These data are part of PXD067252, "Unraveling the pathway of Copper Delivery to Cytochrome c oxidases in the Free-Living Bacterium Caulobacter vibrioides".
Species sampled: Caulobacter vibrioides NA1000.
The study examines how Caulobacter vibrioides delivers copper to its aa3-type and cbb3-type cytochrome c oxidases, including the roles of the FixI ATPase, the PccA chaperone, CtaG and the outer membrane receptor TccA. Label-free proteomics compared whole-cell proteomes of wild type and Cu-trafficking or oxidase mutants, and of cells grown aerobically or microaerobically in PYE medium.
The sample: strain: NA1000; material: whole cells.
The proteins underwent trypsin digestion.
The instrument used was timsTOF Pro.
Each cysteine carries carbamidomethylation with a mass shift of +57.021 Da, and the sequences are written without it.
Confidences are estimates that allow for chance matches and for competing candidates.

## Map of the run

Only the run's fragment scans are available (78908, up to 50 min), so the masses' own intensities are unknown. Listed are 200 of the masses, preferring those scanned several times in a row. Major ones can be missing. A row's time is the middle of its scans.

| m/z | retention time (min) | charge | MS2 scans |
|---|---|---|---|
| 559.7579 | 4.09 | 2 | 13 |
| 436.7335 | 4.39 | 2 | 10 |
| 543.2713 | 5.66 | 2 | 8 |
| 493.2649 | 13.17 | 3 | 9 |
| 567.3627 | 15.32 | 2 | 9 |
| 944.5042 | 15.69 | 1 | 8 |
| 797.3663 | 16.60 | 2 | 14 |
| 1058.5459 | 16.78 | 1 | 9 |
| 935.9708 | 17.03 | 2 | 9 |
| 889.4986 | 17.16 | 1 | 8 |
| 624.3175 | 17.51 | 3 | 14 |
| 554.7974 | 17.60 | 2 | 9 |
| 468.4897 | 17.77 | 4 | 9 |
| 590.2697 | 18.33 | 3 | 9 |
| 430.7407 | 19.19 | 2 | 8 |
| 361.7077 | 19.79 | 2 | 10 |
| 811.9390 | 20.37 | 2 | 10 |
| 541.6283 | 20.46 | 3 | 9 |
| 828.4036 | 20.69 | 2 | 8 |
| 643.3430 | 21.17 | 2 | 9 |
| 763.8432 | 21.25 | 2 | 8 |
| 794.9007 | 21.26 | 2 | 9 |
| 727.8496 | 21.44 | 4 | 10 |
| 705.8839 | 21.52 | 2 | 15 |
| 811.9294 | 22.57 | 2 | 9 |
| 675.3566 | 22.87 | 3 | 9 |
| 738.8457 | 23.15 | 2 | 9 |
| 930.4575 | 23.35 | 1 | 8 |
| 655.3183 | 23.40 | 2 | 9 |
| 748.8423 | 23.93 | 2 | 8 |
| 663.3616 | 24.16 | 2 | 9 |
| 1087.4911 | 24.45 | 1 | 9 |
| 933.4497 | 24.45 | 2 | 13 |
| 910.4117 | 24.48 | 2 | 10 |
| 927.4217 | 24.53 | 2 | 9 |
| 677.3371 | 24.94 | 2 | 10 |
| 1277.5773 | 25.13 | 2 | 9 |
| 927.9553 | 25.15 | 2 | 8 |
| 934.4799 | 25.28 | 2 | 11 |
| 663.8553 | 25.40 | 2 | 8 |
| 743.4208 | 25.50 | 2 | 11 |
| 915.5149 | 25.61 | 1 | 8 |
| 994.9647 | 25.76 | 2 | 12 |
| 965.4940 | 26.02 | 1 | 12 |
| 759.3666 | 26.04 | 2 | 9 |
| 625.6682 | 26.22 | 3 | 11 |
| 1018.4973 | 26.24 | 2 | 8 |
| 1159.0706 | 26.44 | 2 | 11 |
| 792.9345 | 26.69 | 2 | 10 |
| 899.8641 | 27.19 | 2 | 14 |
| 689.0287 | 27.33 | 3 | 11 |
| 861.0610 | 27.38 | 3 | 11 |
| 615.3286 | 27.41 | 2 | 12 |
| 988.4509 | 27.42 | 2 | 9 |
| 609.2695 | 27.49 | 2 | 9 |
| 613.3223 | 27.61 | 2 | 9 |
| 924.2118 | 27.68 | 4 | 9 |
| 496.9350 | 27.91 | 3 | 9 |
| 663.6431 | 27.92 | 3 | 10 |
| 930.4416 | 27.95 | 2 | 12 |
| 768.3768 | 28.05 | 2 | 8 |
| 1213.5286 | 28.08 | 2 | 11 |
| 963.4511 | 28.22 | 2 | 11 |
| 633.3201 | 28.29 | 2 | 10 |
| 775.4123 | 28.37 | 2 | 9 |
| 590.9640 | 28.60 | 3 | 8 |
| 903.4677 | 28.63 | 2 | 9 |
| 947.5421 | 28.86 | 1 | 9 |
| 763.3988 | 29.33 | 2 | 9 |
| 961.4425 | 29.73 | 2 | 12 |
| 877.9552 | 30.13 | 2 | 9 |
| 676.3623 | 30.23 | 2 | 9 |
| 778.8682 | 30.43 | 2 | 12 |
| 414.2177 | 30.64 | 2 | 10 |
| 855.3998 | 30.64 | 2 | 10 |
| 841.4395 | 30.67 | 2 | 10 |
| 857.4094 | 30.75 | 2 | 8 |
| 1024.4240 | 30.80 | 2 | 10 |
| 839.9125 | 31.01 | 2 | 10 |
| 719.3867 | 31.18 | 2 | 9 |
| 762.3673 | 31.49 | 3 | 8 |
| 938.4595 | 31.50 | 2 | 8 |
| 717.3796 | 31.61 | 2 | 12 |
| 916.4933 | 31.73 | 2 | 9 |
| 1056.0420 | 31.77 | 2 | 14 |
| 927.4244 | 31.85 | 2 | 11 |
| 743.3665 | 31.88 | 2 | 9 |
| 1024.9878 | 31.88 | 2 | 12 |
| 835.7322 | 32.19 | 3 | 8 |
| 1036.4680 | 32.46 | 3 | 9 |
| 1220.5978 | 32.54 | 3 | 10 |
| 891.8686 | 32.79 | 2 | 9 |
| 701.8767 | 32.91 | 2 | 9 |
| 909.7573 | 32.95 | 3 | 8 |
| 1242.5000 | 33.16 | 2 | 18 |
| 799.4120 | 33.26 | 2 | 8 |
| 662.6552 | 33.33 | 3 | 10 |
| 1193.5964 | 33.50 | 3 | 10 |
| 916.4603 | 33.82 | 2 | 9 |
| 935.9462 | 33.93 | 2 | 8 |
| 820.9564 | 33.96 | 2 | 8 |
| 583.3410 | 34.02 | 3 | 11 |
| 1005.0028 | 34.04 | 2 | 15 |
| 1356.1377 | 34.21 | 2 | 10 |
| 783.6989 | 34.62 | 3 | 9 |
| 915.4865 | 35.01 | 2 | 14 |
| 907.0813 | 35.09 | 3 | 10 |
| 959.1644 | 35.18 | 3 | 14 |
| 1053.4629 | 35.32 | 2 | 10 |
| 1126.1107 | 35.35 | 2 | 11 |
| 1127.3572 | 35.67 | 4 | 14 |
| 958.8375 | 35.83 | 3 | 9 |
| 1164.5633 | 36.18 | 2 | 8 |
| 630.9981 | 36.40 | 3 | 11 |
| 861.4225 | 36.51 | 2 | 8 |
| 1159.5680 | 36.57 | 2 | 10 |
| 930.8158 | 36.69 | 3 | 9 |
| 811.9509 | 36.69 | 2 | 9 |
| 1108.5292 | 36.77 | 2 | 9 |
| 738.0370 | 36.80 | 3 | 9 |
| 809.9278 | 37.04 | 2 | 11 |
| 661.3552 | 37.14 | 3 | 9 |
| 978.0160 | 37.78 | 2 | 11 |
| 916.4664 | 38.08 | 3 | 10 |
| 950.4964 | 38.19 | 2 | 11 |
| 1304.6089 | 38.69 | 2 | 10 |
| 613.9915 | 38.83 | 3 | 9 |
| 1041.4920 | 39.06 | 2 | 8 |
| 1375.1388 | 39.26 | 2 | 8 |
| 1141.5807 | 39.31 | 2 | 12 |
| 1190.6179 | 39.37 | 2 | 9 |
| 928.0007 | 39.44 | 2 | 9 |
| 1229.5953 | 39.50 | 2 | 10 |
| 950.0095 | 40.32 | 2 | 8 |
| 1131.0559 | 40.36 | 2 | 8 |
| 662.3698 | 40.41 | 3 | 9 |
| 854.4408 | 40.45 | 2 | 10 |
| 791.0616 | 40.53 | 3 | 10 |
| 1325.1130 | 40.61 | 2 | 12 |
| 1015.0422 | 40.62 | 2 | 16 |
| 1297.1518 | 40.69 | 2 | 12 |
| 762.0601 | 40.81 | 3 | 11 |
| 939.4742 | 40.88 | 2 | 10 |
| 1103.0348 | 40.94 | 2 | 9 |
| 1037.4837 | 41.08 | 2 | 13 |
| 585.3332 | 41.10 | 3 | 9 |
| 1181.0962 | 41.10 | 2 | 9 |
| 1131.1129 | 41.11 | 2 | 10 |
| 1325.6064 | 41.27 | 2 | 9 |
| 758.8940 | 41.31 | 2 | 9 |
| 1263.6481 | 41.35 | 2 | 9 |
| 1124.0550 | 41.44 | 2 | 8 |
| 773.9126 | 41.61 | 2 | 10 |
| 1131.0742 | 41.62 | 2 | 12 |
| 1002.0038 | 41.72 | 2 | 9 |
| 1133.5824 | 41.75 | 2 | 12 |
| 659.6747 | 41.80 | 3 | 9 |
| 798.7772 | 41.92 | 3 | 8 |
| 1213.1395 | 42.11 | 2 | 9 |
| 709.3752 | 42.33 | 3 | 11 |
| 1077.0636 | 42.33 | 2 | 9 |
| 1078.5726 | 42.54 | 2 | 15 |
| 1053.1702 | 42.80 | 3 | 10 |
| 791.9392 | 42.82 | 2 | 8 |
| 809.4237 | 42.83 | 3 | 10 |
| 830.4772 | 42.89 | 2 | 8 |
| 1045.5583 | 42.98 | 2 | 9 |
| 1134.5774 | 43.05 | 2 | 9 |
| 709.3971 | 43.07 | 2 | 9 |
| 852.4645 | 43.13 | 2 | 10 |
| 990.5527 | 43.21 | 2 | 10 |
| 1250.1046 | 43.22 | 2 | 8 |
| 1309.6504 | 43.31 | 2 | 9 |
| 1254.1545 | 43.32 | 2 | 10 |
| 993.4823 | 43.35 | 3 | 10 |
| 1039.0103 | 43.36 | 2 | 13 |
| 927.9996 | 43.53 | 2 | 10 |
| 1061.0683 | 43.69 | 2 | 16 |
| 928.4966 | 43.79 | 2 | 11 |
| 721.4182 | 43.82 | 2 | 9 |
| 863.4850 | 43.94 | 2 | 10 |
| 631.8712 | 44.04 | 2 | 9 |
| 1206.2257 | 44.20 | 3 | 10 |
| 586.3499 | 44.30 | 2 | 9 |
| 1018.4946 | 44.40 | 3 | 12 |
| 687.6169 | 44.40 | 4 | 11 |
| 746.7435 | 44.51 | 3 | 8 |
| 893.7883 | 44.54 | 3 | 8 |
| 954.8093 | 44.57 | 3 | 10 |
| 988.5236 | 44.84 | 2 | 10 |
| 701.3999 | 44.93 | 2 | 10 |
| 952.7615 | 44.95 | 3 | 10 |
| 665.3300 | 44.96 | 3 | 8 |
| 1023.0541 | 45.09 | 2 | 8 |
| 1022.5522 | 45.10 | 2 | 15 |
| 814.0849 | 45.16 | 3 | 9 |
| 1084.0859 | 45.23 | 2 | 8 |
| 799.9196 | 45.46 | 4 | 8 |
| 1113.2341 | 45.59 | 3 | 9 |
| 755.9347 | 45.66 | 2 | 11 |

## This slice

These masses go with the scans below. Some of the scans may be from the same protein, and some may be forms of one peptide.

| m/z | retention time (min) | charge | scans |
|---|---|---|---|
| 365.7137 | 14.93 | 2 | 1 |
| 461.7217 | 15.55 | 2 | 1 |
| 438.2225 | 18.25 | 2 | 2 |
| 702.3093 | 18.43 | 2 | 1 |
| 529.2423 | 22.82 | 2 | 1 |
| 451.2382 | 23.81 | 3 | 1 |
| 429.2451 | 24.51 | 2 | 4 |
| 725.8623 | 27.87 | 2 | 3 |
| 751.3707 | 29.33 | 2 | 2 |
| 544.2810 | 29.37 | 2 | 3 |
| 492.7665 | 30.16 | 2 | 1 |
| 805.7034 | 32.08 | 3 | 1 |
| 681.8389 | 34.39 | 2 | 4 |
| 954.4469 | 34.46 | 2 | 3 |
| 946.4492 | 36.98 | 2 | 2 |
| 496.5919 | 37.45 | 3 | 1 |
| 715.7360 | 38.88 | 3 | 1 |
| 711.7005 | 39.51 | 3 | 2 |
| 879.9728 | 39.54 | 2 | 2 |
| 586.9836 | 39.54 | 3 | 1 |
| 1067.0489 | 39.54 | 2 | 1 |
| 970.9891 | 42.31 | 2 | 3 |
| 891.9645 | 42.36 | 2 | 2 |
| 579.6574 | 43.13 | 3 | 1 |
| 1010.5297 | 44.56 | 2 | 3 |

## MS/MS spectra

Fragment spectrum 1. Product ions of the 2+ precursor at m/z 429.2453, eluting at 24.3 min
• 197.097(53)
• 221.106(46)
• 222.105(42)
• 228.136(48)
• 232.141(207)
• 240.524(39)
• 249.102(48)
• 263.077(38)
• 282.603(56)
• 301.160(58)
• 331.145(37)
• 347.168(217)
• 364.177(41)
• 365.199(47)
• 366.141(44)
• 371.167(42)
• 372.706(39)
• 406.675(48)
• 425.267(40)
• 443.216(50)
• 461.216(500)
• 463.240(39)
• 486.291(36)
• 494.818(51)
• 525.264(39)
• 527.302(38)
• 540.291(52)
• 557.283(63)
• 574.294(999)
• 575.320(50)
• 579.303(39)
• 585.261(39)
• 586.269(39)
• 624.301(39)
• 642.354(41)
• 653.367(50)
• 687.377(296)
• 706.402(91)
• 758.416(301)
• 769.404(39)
Likeliest peptide: VAILNN[Deamidated]GR - 99%
Protein: Sulfate/thiosulfate import ATP-binding protein CysA (cysA, Q9A7X1)
Matched peaks: 228.136 internal LN | 232.141 y2 | 347.168 y3 | 574.294 y5 | 687.377 y6 | 758.416 y7

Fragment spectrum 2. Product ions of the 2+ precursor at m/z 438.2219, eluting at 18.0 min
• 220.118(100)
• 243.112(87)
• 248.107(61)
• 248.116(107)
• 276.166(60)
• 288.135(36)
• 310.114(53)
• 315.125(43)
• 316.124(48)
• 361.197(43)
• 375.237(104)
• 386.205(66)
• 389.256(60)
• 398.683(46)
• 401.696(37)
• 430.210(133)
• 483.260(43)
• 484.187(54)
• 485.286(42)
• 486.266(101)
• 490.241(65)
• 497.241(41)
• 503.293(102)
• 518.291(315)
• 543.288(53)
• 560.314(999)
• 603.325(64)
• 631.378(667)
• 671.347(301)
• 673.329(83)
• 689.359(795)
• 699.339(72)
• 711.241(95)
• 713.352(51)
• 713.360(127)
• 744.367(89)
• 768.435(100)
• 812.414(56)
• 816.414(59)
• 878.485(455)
Likeliest peptide: WEGQVTR - 99%
Protein: 8-oxo-dGTP diphosphatase (CCNA_00876, A0A0H3C810)
Matched peaks: 276.166 y2 | 288.135 a2 | 316.124 b2 | 375.237 y3 | 386.205 internal GQVT | 484.187 b4-17 | 485.286 y4-18 | 486.266 y4-17 | 503.293 y4 | 543.288 y5-17 | 560.314 y5 | 671.347 y6-18 | 689.359 y6

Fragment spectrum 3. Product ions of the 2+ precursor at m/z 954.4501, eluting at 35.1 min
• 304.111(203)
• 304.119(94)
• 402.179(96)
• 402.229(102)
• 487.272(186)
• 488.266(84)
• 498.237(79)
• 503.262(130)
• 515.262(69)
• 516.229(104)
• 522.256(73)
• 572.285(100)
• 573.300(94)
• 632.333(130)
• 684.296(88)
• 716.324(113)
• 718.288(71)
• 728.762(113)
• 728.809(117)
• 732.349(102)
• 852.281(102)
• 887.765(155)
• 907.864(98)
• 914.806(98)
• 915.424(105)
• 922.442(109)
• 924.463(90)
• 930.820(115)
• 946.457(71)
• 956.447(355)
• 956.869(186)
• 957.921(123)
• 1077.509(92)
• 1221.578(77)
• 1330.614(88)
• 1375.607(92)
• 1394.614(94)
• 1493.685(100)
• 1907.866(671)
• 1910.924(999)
Likeliest peptide: CAALVGDEVVM[Oxidation]DGEATVR - 90%
Protein: 3-hydroxybutyryl-CoA dehydratase (CCNA_03613, A0A0H3CC15)
Matched peaks: 487.272 a5 | 515.262 b5 | 572.285 b6 | 632.333 y6 | 915.424 b9 | 922.442 p-64^2 | 1221.578 y11 | 1375.607 y13-18

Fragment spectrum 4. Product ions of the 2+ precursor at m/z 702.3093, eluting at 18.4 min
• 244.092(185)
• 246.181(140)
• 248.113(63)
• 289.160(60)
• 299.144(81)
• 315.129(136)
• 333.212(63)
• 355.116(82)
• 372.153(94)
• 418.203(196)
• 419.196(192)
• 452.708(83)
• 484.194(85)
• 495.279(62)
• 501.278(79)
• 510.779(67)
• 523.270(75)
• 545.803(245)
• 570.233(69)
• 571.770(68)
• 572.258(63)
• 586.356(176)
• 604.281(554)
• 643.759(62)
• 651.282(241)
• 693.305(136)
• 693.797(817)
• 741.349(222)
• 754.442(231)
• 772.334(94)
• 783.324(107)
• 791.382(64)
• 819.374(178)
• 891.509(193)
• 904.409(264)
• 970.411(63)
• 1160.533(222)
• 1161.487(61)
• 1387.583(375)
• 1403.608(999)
Likeliest peptide: QDQQYHWENR - 99%
Protein: GNAT family N-acetyltransferase (CCNA_02239, A0A0H3C9C0)
Matched peaks: 244.092 b2 | 289.160 y2 | 372.153 b3 | 418.203 y3 | 452.708 y6^2 | 571.770 y8-18^2 | 572.258 y8-17^2 | 604.281 y4 | 693.305 p-18^2 | 693.797 p-17^2 | 741.349 y5 | 904.409 y6 | 1160.533 y8 | 1403.608 p
Probable co-eluting peptide: DQAAQHPAPGVSVK, charge 2, m/z 702.87; its peaks: 246.181 y2 | 315.129 b3 | 333.212 y3 | 586.356 y6 | 651.282 b6 | 754.442 y8 | 819.374 b8 | 891.509 y9

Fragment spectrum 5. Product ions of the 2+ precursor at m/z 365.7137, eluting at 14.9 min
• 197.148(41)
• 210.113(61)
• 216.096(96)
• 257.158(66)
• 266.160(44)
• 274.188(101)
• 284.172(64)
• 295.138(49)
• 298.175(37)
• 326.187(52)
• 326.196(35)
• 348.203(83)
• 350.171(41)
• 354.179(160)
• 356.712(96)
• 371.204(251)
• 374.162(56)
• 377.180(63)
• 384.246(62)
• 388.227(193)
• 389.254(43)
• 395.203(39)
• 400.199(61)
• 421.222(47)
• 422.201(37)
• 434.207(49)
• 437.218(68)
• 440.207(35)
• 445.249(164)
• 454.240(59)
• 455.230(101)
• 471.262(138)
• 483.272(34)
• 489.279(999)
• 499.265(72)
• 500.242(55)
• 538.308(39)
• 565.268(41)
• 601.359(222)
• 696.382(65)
Likeliest peptide: no confident match

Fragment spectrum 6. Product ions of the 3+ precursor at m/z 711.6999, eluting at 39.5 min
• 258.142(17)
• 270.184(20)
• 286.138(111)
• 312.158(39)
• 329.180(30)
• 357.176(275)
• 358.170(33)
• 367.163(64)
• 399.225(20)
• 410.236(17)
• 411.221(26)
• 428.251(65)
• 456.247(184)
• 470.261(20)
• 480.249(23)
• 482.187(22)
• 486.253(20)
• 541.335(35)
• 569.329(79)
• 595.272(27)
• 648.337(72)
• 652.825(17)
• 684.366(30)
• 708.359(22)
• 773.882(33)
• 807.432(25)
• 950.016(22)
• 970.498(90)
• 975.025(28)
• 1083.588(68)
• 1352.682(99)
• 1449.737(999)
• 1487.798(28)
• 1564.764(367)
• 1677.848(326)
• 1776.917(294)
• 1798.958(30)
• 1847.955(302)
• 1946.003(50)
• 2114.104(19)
Likeliest peptide: GEVAVIDPGPDLPEHFEALK - 90%
Protein: Hydroxyacylglutathione hydrolase (CCNA_00971, A0A0H3C530)
Matched peaks: 258.142 a3 | 286.138 b3 | 329.180 a4 | 357.176 b4 | 367.163 internal DPGP | 399.225 internal EVAV | 428.251 a5 | 456.247 b5 | 480.249 internal PGPDL | 541.335 a6 | 569.329 b6 | 648.337 y11^2 | 773.882 y14-18^2 | 970.498 y8 | 1083.588 y9 | 1352.682 y12 | 1449.737 y13 | 1564.764 y14 | 1677.848 y15 | 1776.917 y16 | 1847.955 y17

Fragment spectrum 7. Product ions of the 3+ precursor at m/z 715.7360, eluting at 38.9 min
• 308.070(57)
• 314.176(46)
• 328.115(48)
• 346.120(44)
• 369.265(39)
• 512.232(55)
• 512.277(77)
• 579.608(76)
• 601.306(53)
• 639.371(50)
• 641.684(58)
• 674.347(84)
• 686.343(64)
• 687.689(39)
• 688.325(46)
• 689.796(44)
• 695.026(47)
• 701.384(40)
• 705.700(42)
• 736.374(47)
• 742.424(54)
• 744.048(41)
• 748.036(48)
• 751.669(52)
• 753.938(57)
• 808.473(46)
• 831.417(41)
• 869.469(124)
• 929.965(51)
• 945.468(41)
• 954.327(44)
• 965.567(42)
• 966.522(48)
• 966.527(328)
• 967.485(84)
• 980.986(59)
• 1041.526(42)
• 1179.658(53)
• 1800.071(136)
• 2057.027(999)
Likeliest peptide: ESEIALRPILGPPAGAPTIDK - 90%
Protein: Iron-regulated membrane protein (CCNA_01860, A0A0H3C8Z2)
Matched peaks: 314.176 y6-17^2 | 328.115 b3-18 | 346.120 b3 | 512.232 b5-18 | 512.277 y11^2 | 701.384 y7 | 742.424 b15-18^2 | 808.473 y16^2 | 869.469 y9 | 966.527 y10 | 1179.658 b11 | 1800.071 y18

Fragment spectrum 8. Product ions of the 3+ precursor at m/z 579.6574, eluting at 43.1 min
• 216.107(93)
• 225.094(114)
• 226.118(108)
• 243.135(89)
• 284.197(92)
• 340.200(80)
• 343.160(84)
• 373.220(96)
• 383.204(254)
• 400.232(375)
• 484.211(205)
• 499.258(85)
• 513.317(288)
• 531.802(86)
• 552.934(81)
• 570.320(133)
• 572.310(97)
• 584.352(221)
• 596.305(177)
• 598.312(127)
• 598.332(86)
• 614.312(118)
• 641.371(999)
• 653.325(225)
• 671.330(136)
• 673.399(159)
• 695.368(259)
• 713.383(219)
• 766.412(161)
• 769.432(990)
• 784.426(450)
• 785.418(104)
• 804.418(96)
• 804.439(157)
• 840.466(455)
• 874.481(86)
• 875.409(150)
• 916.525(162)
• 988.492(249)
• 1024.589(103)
Likeliest peptide: ISVDQAVAIAQGALPGAR - 99%
Protein: Iron-regulated membrane protein (CCNA_01860, A0A0H3C8Z2)
Matched peaks: 226.118 internal PGA | 284.197 internal VAI | 343.160 internal VDQ | 383.204 y4-17 | 400.232 y4 | 513.317 y5 | 584.352 y6 | 596.305 b6-18 | 614.312 b6 | 641.371 y7 | 695.368 b7-18 | 713.383 b7 | 766.412 b8-18 | 769.432 y8 | 784.426 b8 | 840.466 y9 | 1024.589 y11

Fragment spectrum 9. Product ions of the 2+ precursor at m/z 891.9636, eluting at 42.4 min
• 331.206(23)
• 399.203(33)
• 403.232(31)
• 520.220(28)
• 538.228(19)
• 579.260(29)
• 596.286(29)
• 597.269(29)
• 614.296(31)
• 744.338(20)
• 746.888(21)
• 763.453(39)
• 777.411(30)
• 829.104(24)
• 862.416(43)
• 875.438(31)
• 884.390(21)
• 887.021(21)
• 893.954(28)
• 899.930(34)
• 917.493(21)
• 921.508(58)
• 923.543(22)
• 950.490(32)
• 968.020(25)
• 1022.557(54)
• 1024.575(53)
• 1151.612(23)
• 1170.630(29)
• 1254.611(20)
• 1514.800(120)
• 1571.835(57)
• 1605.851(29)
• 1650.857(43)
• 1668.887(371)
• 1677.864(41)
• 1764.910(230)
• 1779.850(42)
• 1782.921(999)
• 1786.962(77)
Likeliest peptide: NPGPFTFTGTGVYIVGR - 99%
Protein: Hydroxyacylglutathione hydrolase (CCNA_00971, A0A0H3C530)
Matched peaks: 331.206 y3 | 399.203 internal PGPF | 596.286 b6-18 | 597.269 b6-17 | 614.296 b6 | 744.338 b7-17 | 763.453 y7 | 777.411 y15-18^2 | 862.416 b8 | 921.508 y9 | 1022.557 y10 | 1151.612 y11-18 | 1514.800 y14 | 1571.835 y15 | 1650.857 y16-18 | 1668.887 y16 | 1782.921 p

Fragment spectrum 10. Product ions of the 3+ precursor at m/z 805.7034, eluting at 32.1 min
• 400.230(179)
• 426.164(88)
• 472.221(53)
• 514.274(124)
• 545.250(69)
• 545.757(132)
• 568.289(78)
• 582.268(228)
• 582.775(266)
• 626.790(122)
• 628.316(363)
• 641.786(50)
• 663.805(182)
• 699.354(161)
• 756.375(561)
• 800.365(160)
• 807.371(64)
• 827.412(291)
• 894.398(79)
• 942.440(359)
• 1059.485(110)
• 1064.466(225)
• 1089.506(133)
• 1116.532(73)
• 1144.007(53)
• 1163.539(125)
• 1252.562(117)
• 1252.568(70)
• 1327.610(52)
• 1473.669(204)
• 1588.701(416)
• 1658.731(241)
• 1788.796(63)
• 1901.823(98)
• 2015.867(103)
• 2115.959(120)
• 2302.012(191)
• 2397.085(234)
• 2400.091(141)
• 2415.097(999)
Likeliest peptide: none found

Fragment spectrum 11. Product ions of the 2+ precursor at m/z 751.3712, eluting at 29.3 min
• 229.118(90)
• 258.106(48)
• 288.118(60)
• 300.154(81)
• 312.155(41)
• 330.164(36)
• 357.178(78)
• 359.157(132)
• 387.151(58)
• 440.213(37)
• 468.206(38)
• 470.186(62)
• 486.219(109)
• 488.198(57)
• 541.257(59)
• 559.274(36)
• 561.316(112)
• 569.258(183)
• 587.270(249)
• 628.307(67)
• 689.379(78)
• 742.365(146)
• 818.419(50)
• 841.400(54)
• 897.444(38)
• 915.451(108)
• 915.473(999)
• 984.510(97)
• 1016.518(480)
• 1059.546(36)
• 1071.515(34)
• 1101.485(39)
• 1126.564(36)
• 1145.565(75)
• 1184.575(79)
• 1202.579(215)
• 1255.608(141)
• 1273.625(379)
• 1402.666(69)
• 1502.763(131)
Likeliest peptide: VEAGETPEQCLIR - 99%
Protein: 8-oxo-dGTP diphosphatase (CCNA_00876, A0A0H3C810)
Matched peaks: 229.118 b2 | 288.118 internal GET | 300.154 b3 | 357.178 b4 | 359.157 internal AGET | 387.151 internal EAGE | 468.206 b5-18 | 486.219 b5 | 559.274 a6 | 561.316 y4 | 569.258 b6-18 | 587.270 b6 | 628.307 y11-18^2 | 689.379 y5 | 742.365 p-18^2 | 818.419 y6 | 915.473 y7 | 1016.518 y8 | 1145.565 y9 | 1184.575 y10-18 | 1202.579 y10 | 1255.608 y11-18 | 1273.625 y11 | 1402.666 y12

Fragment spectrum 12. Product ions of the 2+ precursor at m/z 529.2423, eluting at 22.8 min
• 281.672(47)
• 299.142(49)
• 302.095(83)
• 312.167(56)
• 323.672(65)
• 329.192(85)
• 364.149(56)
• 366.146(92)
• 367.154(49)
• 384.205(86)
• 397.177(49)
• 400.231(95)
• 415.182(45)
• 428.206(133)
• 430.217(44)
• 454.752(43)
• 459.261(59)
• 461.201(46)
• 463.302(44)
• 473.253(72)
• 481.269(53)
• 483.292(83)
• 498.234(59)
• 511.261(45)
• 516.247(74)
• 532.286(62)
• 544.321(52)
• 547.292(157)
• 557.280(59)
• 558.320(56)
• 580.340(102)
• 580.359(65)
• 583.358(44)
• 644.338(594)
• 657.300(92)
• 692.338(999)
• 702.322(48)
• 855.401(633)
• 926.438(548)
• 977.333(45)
Likeliest peptide: MAYYEAGPR - 99%
Protein: Epoxide hydrolase (CCNA_01287, A0A0H3C661)
Matched peaks: 312.167 y3-17 | 329.192 y3 | 364.149 internal YEA | 366.146 b3 | 400.231 y4 | 428.206 y7^2 | 511.261 y5-18 | 692.338 y6 | 855.401 y7 | 926.438 y8

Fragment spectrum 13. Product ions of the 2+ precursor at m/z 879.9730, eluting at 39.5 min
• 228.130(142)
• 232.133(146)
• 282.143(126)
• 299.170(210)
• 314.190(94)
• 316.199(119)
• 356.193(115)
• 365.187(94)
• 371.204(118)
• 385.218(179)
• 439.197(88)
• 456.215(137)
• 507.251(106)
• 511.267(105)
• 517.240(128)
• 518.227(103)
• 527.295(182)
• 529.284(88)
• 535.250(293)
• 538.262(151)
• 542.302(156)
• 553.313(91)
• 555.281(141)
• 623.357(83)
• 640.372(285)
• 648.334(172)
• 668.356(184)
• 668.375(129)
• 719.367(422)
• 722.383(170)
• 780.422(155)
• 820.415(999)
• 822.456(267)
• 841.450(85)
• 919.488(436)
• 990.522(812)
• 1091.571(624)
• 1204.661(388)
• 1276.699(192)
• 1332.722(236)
Likeliest peptide: AQVQGALTAVTALTSDGR - 99%
Protein: Sulfate/thiosulfate import ATP-binding protein CysA (cysA, Q9A7X1)
Matched peaks: 282.143 b3-17 | 299.170 b3 | 356.193 internal QVQ | 517.240 y5-18 | 518.227 y5-17 | 527.295 a6 | 535.250 y5 | 538.262 b6-17 | 555.281 b6 | 648.334 y6 | 668.375 b7 | 719.367 y7 | 722.383 y15-17^2 | 780.422 y16^2 | 820.415 y8 | 822.456 b9-18 | 919.488 y9 | 990.522 y10 | 1091.571 y11 | 1204.661 y12 | 1332.722 y14

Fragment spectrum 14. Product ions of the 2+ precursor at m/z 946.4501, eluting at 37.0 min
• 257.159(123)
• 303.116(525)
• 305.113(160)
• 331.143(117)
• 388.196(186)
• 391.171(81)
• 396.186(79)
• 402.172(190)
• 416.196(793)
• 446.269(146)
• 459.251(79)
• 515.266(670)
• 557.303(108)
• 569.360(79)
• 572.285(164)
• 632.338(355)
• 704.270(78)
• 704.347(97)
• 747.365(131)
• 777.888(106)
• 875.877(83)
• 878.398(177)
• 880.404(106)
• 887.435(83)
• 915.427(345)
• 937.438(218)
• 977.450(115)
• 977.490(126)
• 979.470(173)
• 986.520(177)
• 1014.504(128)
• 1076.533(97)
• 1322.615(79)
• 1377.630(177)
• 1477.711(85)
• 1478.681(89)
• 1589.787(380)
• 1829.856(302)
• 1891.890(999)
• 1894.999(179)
Against scan 3, this peptide measures about 16.00 Da lighter. Shared peaks include that scan's b5, b6, b9 and y6.
Likeliest peptide: CAALVGDEVVMDGEATVR - 99%
Protein: 3-hydroxybutyryl-CoA dehydratase (CCNA_03613, A0A0H3CC15)
Matched peaks: 257.159 y2-17 | 303.116 b3 | 416.196 b4 | 446.269 y4 | 515.266 b5 | 557.303 y5-18 | 572.285 b6 | 632.338 y6 | 747.365 y7 | 878.398 y8 | 887.435 a9 | 915.427 b9 | 937.438 p-18^2 | 977.490 y9 | 1014.504 b10 | 1076.533 y10 | 1377.630 y13 | 1589.787 y15 | 1891.890 p

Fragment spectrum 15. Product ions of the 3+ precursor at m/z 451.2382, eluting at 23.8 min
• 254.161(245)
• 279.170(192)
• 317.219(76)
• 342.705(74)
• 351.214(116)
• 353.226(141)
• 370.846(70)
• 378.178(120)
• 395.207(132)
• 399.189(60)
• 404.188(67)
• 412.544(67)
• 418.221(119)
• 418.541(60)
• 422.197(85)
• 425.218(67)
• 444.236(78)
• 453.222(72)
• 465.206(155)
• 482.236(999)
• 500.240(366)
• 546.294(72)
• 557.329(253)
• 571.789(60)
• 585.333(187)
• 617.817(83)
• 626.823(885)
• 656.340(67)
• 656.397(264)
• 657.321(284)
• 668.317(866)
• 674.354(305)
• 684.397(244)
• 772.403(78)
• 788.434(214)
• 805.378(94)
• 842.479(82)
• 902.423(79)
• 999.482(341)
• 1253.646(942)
Likeliest peptide: VPRPPHWSGYR - 99%
Protein: Pyridoxine/pyridoxamine 5'-phosphate oxidase (pdxH, B8H292)
Matched peaks: 254.161 internal PR | 342.705 b6^2 | 351.214 internal PRP | 353.226 b3 | 378.178 y3-17 | 395.207 y3 | 465.206 y4-17 | 482.236 y4 | 500.240 y8^2 | 617.817 y10-18^2 | 626.823 y10^2 | 656.397 a6 | 668.317 y5 | 684.397 b6 | 805.378 y6 | 902.423 y7 | 999.482 y8

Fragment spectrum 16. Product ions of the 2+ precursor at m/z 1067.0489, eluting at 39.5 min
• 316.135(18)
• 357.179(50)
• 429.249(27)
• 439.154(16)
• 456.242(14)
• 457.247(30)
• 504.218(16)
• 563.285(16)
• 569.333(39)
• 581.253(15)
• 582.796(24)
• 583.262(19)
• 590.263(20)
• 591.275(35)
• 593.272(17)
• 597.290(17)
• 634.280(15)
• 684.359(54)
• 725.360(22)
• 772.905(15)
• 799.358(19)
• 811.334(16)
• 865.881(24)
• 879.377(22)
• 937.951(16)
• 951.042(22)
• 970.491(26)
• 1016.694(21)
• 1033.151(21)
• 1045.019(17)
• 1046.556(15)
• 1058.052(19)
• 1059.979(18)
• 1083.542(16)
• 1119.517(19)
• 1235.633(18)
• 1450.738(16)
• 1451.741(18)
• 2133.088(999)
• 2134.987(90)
The same neutral mass as scan 6, in a different charge state and at about the same time. Recurring here: scan 6's b4, b5, b6 and y8.
Likeliest peptide: GEVAVIDPGPDLPEHFEALK - 90%
Protein: Hydroxyacylglutathione hydrolase (CCNA_00971, A0A0H3C530)
Matched peaks: 357.179 b4 | 456.242 b5 | 569.333 b6 | 684.359 b7 | 725.360 y13^2 | 970.491 y8 | 1058.052 p-18^2 | 2133.088 p

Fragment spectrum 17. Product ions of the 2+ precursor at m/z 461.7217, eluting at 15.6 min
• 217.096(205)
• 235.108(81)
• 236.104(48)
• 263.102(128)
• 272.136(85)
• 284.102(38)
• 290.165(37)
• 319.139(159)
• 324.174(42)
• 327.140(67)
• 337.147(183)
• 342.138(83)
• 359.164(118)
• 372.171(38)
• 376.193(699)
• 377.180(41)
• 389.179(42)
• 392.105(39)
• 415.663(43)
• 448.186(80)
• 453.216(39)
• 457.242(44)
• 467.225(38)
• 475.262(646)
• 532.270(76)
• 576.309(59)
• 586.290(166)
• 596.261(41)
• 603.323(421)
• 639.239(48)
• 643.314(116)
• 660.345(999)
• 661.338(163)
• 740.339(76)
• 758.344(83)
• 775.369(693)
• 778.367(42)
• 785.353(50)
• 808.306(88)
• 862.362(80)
Likeliest peptide: FDGQVSGGR - 99%
Protein: Sulfate/thiosulfate import ATP-binding protein CysA (cysA, Q9A7X1)
Matched peaks: 235.108 a2 | 263.102 b2 | 272.136 y3-17 | 359.164 y4-17 | 376.193 y4 | 448.186 b4 | 453.216 p-17^2 | 475.262 y5 | 586.290 y6-17 | 603.323 y6 | 643.314 y7-17 | 660.345 y7 | 758.344 y8-17 | 775.369 y8

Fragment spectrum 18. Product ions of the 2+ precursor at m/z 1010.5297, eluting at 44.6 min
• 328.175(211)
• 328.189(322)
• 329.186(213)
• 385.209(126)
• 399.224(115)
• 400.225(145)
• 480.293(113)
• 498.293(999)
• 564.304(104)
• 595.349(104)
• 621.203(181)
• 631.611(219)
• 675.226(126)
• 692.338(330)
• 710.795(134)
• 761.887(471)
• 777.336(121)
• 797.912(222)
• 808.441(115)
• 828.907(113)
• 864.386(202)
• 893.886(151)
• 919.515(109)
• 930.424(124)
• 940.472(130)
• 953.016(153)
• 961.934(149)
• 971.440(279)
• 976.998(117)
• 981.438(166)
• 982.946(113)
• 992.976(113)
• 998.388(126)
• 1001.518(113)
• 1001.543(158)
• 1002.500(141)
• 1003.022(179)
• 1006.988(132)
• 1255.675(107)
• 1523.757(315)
Likeliest peptide: LVDVAPDGTAYILGDTIMR - 40%; alternatively LVDVAPDGTAYIIGDTIMR - 20%
Protein: Acyl esterase protein (CCNA_00989, A0A0H3C6W3), if the peptide is right
Matched peaks for the first candidate: 328.189 b3 | 385.209 internal VDVA | 399.224 internal ILGD | 498.293 b5 | 595.349 b6 | 692.338 y6 | 761.887 y14^2 | 1001.518 p-18^2

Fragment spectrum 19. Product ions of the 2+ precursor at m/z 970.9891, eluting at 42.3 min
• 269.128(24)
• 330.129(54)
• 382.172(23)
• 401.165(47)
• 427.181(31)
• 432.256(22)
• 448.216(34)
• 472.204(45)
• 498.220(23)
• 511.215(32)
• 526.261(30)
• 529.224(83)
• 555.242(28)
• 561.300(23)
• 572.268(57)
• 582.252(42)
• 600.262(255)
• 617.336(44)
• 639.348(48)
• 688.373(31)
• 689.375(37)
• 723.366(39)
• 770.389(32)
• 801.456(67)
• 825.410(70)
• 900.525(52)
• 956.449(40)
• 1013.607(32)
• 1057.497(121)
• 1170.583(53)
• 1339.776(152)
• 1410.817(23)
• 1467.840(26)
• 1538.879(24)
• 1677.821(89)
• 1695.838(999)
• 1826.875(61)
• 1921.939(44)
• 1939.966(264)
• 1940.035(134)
Likeliest peptide: no reliable match
A peptide near this m/z would explain some peaks: AEEAAGAPLDIVIANAGVTR, charge 2, m/z 969.52; its peaks: 330.129 b3 | 401.165 b4 | 432.256 y4 | 472.204 b5 | 529.224 b6 | 600.262 b7 | 617.336 y6 | 688.373 y7 | 801.456 y8 | 900.525 y9 | 1013.607 y10

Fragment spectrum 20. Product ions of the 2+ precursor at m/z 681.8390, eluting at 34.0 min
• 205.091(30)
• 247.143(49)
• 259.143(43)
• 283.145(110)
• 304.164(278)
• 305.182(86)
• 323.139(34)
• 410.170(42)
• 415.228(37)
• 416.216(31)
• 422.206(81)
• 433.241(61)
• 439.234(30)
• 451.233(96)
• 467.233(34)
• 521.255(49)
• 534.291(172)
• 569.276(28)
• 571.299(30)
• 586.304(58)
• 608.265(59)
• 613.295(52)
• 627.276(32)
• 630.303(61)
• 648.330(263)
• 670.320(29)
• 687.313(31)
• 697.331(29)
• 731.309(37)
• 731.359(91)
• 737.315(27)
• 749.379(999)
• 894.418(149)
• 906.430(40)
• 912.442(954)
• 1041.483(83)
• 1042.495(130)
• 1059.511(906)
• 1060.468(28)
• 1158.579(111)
Likeliest peptide: GFVFYTNTQSAK - 99%
Protein: Pyridoxine/pyridoxamine 5'-phosphate oxidase (pdxH, B8H292)
Matched peaks: 247.143 internal FV | 304.164 b3 | 305.182 y3 | 415.228 y4-18 | 416.216 y4-17 | 433.241 y4 | 451.233 b4 | 521.255 y9-18^2 | 534.291 y5 | 648.330 y6 | 697.331 b6-18 | 749.379 y7 | 912.442 y8 | 1059.511 y9 | 1158.579 y10

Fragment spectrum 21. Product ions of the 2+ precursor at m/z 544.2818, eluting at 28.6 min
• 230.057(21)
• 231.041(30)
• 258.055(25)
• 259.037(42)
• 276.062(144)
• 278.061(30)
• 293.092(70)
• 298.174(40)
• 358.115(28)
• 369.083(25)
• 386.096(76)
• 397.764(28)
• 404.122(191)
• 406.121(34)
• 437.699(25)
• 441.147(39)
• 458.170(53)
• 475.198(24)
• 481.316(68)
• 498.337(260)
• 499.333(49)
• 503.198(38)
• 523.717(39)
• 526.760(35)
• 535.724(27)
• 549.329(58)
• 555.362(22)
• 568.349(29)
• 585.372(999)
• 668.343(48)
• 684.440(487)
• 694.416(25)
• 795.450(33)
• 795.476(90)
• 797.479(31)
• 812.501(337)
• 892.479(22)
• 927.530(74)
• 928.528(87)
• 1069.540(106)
Likeliest peptide: CDQVSPLIR - 99%
Protein: Hydroxyacylglutathione hydrolase (CCNA_00971, A0A0H3C530)
Matched peaks: 258.055 b2-18 | 276.062 b2 | 298.174 internal SPL | 404.122 b3 | 475.198 a4 | 481.316 y4-17 | 498.337 y4 | 503.198 b4 | 568.349 y5-17 | 585.372 y5 | 684.440 y6 | 795.476 y7-17 | 812.501 y7 | 927.530 y8 | 928.528 y8 13C

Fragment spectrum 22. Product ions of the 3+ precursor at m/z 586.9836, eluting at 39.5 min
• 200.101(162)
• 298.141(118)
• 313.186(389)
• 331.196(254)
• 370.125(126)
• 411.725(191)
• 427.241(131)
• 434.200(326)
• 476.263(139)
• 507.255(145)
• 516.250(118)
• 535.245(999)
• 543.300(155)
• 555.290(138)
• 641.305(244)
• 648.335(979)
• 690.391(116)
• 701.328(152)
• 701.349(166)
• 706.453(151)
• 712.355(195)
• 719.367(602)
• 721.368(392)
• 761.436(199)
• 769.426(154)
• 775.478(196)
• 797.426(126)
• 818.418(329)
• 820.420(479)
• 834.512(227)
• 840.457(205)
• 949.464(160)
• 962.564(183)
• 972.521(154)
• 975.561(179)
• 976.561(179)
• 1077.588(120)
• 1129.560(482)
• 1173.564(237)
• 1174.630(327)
The same neutral mass as scan 13, in a different charge state and at about the same time. Shared peaks include that scan's b6, y5, y6, y7 and y8.
Likeliest peptide: AQVQGALTAVTALTSDGR - 99%
Protein: Sulfate/thiosulfate import ATP-binding protein CysA (cysA, Q9A7X1)
Matched peaks: 200.101 b2 | 434.200 y4 | 535.245 y5 | 555.290 b6 | 648.335 y6 | 701.349 y7-18 | 719.367 y7 | 769.426 b8 | 820.420 y8 | 840.457 b9 | 972.521 y10-18

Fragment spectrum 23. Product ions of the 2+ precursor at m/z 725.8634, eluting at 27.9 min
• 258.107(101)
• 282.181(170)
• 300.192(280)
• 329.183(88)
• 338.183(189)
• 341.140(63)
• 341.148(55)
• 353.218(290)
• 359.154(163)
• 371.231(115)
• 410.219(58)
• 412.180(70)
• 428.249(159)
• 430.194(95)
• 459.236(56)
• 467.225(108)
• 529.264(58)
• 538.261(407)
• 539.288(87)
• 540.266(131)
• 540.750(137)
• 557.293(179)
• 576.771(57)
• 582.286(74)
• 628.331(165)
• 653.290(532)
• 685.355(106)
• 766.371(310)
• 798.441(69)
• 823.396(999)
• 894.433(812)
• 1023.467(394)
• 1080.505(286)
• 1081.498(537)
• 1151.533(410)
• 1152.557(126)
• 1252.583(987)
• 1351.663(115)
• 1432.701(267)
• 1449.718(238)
Likeliest peptide: VVTAGEAGLDAEYR - 99%
Protein: Hydroxyacylglutathione hydrolase (CCNA_00971, A0A0H3C530)
Matched peaks: 258.107 internal AGE | 282.181 b3-18 | 300.192 b3 | 329.183 internal VTAG | 338.183 y2 | 353.218 b4-18 | 359.154 internal TAGE | 371.231 b4 | 428.249 b5 | 467.225 y3 | 538.261 y4 | 539.288 b6-18 | 540.750 y10^2 | 557.293 b6 | 628.331 b7 | 653.290 y5 | 685.355 b8 | 766.371 y6 | 798.441 b9 | 823.396 y7 | 894.433 y8 | 1023.467 y9 | 1080.505 y10 | 1151.533 y11 | 1252.583 y12 | 1351.663 y13

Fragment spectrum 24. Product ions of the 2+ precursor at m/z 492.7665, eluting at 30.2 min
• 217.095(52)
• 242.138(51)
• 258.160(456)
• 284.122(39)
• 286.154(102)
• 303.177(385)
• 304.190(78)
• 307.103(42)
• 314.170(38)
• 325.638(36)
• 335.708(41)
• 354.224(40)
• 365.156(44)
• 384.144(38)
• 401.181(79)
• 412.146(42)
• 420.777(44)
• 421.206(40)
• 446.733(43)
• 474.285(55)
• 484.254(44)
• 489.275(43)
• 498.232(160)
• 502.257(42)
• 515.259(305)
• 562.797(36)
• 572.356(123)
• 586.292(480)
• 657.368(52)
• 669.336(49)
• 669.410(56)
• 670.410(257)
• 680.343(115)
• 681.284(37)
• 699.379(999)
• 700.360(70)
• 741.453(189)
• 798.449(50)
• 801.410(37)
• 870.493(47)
Likeliest peptide: WVIAPDQR - 99%
Protein: Epoxide hydrolase (CCNA_01287, A0A0H3C661)
Matched peaks: 258.160 a2 | 284.122 internal APD | 286.154 b2 | 303.177 y2 | 401.181 y3-17 | 484.254 p-17^2 | 498.232 y4-17 | 515.259 y4 | 586.292 y5 | 699.379 y6 | 798.449 y7

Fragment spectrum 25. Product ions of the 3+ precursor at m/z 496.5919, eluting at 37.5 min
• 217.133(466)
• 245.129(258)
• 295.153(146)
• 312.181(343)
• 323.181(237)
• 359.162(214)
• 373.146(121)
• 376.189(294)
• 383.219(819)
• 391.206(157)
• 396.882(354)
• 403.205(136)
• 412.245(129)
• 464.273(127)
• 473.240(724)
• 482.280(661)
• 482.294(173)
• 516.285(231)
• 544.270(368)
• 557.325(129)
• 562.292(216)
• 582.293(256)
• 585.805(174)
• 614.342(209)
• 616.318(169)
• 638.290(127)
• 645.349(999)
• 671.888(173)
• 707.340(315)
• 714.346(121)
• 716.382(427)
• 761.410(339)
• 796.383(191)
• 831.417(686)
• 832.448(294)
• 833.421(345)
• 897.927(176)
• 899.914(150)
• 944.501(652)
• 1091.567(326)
Likeliest peptide: EVAPFIDAYVAHR - 99%
Protein: Hydroxyacylglutathione hydrolase (CCNA_00971, A0A0H3C530)
Matched peaks: 217.133 internal PF-28 | 245.129 internal PF | 295.153 y2-17 | 312.181 y2 | 323.181 y5^2 | 376.189 internal FID | 383.219 y3 | 396.882 y10^3 | 464.273 y4-18 | 473.240 internal PFID | 482.280 y4 | 516.285 a5 | 544.270 b5 | 585.805 y10-18^2 | 645.349 y5 | 707.340 internal PFIDAY | 716.382 y6 | 831.417 y7 | 944.501 y8 | 1091.567 y9

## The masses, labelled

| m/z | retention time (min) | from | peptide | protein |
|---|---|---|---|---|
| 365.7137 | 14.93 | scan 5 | unknown | - |
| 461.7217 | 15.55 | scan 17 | FDGQVSGGR | cysA |
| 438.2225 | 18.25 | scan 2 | WEGQVTR | 8-oxo-dGTP diphosphatase (A0A0H3C810) |
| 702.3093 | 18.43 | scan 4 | QDQQYHWENR | GNAT family N-acetyltransferase (A0A0H3C9C0) |
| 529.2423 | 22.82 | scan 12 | MAYYEAGPR | Epoxide hydrolase (A0A0H3C661) |
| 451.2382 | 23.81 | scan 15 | VPRPPHWSGYR | pdxH |
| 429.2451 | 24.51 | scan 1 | VAILNN[Deamidated]GR | cysA |
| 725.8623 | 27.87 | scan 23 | VVTAGEAGLDAEYR | Hydroxyacylglutathione hydrolase (A0A0H3C530) |
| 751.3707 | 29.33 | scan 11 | VEAGETPEQCLIR | 8-oxo-dGTP diphosphatase (A0A0H3C810) |
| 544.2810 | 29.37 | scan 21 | CDQVSPLIR | Hydroxyacylglutathione hydrolase (A0A0H3C530) |
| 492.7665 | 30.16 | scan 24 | WVIAPDQR | Epoxide hydrolase (A0A0H3C661) |
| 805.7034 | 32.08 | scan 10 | unknown | - |
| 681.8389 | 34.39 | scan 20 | GFVFYTNTQSAK | pdxH |
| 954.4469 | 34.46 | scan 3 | CAALVGDEVVM[Oxidation]DGEATVR | 3-hydroxybutyryl-CoA dehydratase (A0A0H3CC15) |
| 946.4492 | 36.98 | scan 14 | CAALVGDEVVMDGEATVR | 3-hydroxybutyryl-CoA dehydratase (A0A0H3CC15) |
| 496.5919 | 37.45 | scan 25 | EVAPFIDAYVAHR | Hydroxyacylglutathione hydrolase (A0A0H3C530) |
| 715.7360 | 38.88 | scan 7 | ESEIALRPILGPPAGAPTIDK | Iron-regulated membrane protein (A0A0H3C8Z2) |
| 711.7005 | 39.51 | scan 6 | GEVAVIDPGPDLPEHFEALK | Hydroxyacylglutathione hydrolase (A0A0H3C530) |
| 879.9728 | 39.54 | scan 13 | AQVQGALTAVTALTSDGR | cysA |
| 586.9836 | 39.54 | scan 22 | AQVQGALTAVTALTSDGR | cysA |
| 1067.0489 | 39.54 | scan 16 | GEVAVIDPGPDLPEHFEALK | Hydroxyacylglutathione hydrolase (A0A0H3C530) |
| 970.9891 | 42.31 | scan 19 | unknown | - |
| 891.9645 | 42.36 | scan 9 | NPGPFTFTGTGVYIVGR | Hydroxyacylglutathione hydrolase (A0A0H3C530) |
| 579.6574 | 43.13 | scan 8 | ISVDQAVAIAQGALPGAR | Iron-regulated membrane protein (A0A0H3C8Z2) |
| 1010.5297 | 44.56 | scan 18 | LVDVAPDGTAYILGDTIMR (only a guess) | Acyl esterase protein (A0A0H3C6W3), if the peptide is right |

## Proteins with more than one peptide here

- Scans 1, 13, 17 and 22: 3 peptides of Sulfate/thiosulfate import ATP-binding protein CysA (cysA, Q9A7X1). These scans cover residues 207-214, 243-251 and 292-309 of its 339 residues.
- Scans 2 and 11: 2 peptides of 8-oxo-dGTP diphosphatase (CCNA_00876, A0A0H3C810). These scans cover residues 42-54 and 94-100 of its 134 residues.
- Scans 6, 9, 16, 21, 23 and 25: 5 peptides of Hydroxyacylglutathione hydrolase (CCNA_00971, A0A0H3C530). These scans cover residues 15-23, 29-65, 216-228 and 282-295 of its 297 residues.
- Scans 7 and 8: 2 peptides of Iron-regulated membrane protein (CCNA_01860, A0A0H3C8Z2). These scans cover residues 223-243 and 253-270 of its 381 residues.
- Scans 12 and 24: 2 peptides of Epoxide hydrolase (CCNA_01287, A0A0H3C661). These scans cover residues 24-32 and 63-70 of its 330 residues.
- Scans 15 and 20: 2 peptides of Pyridoxine/pyridoxamine 5'-phosphate oxidase (pdxH, B8H292). These scans cover residues 82-93 and 176-186 of its 222 residues.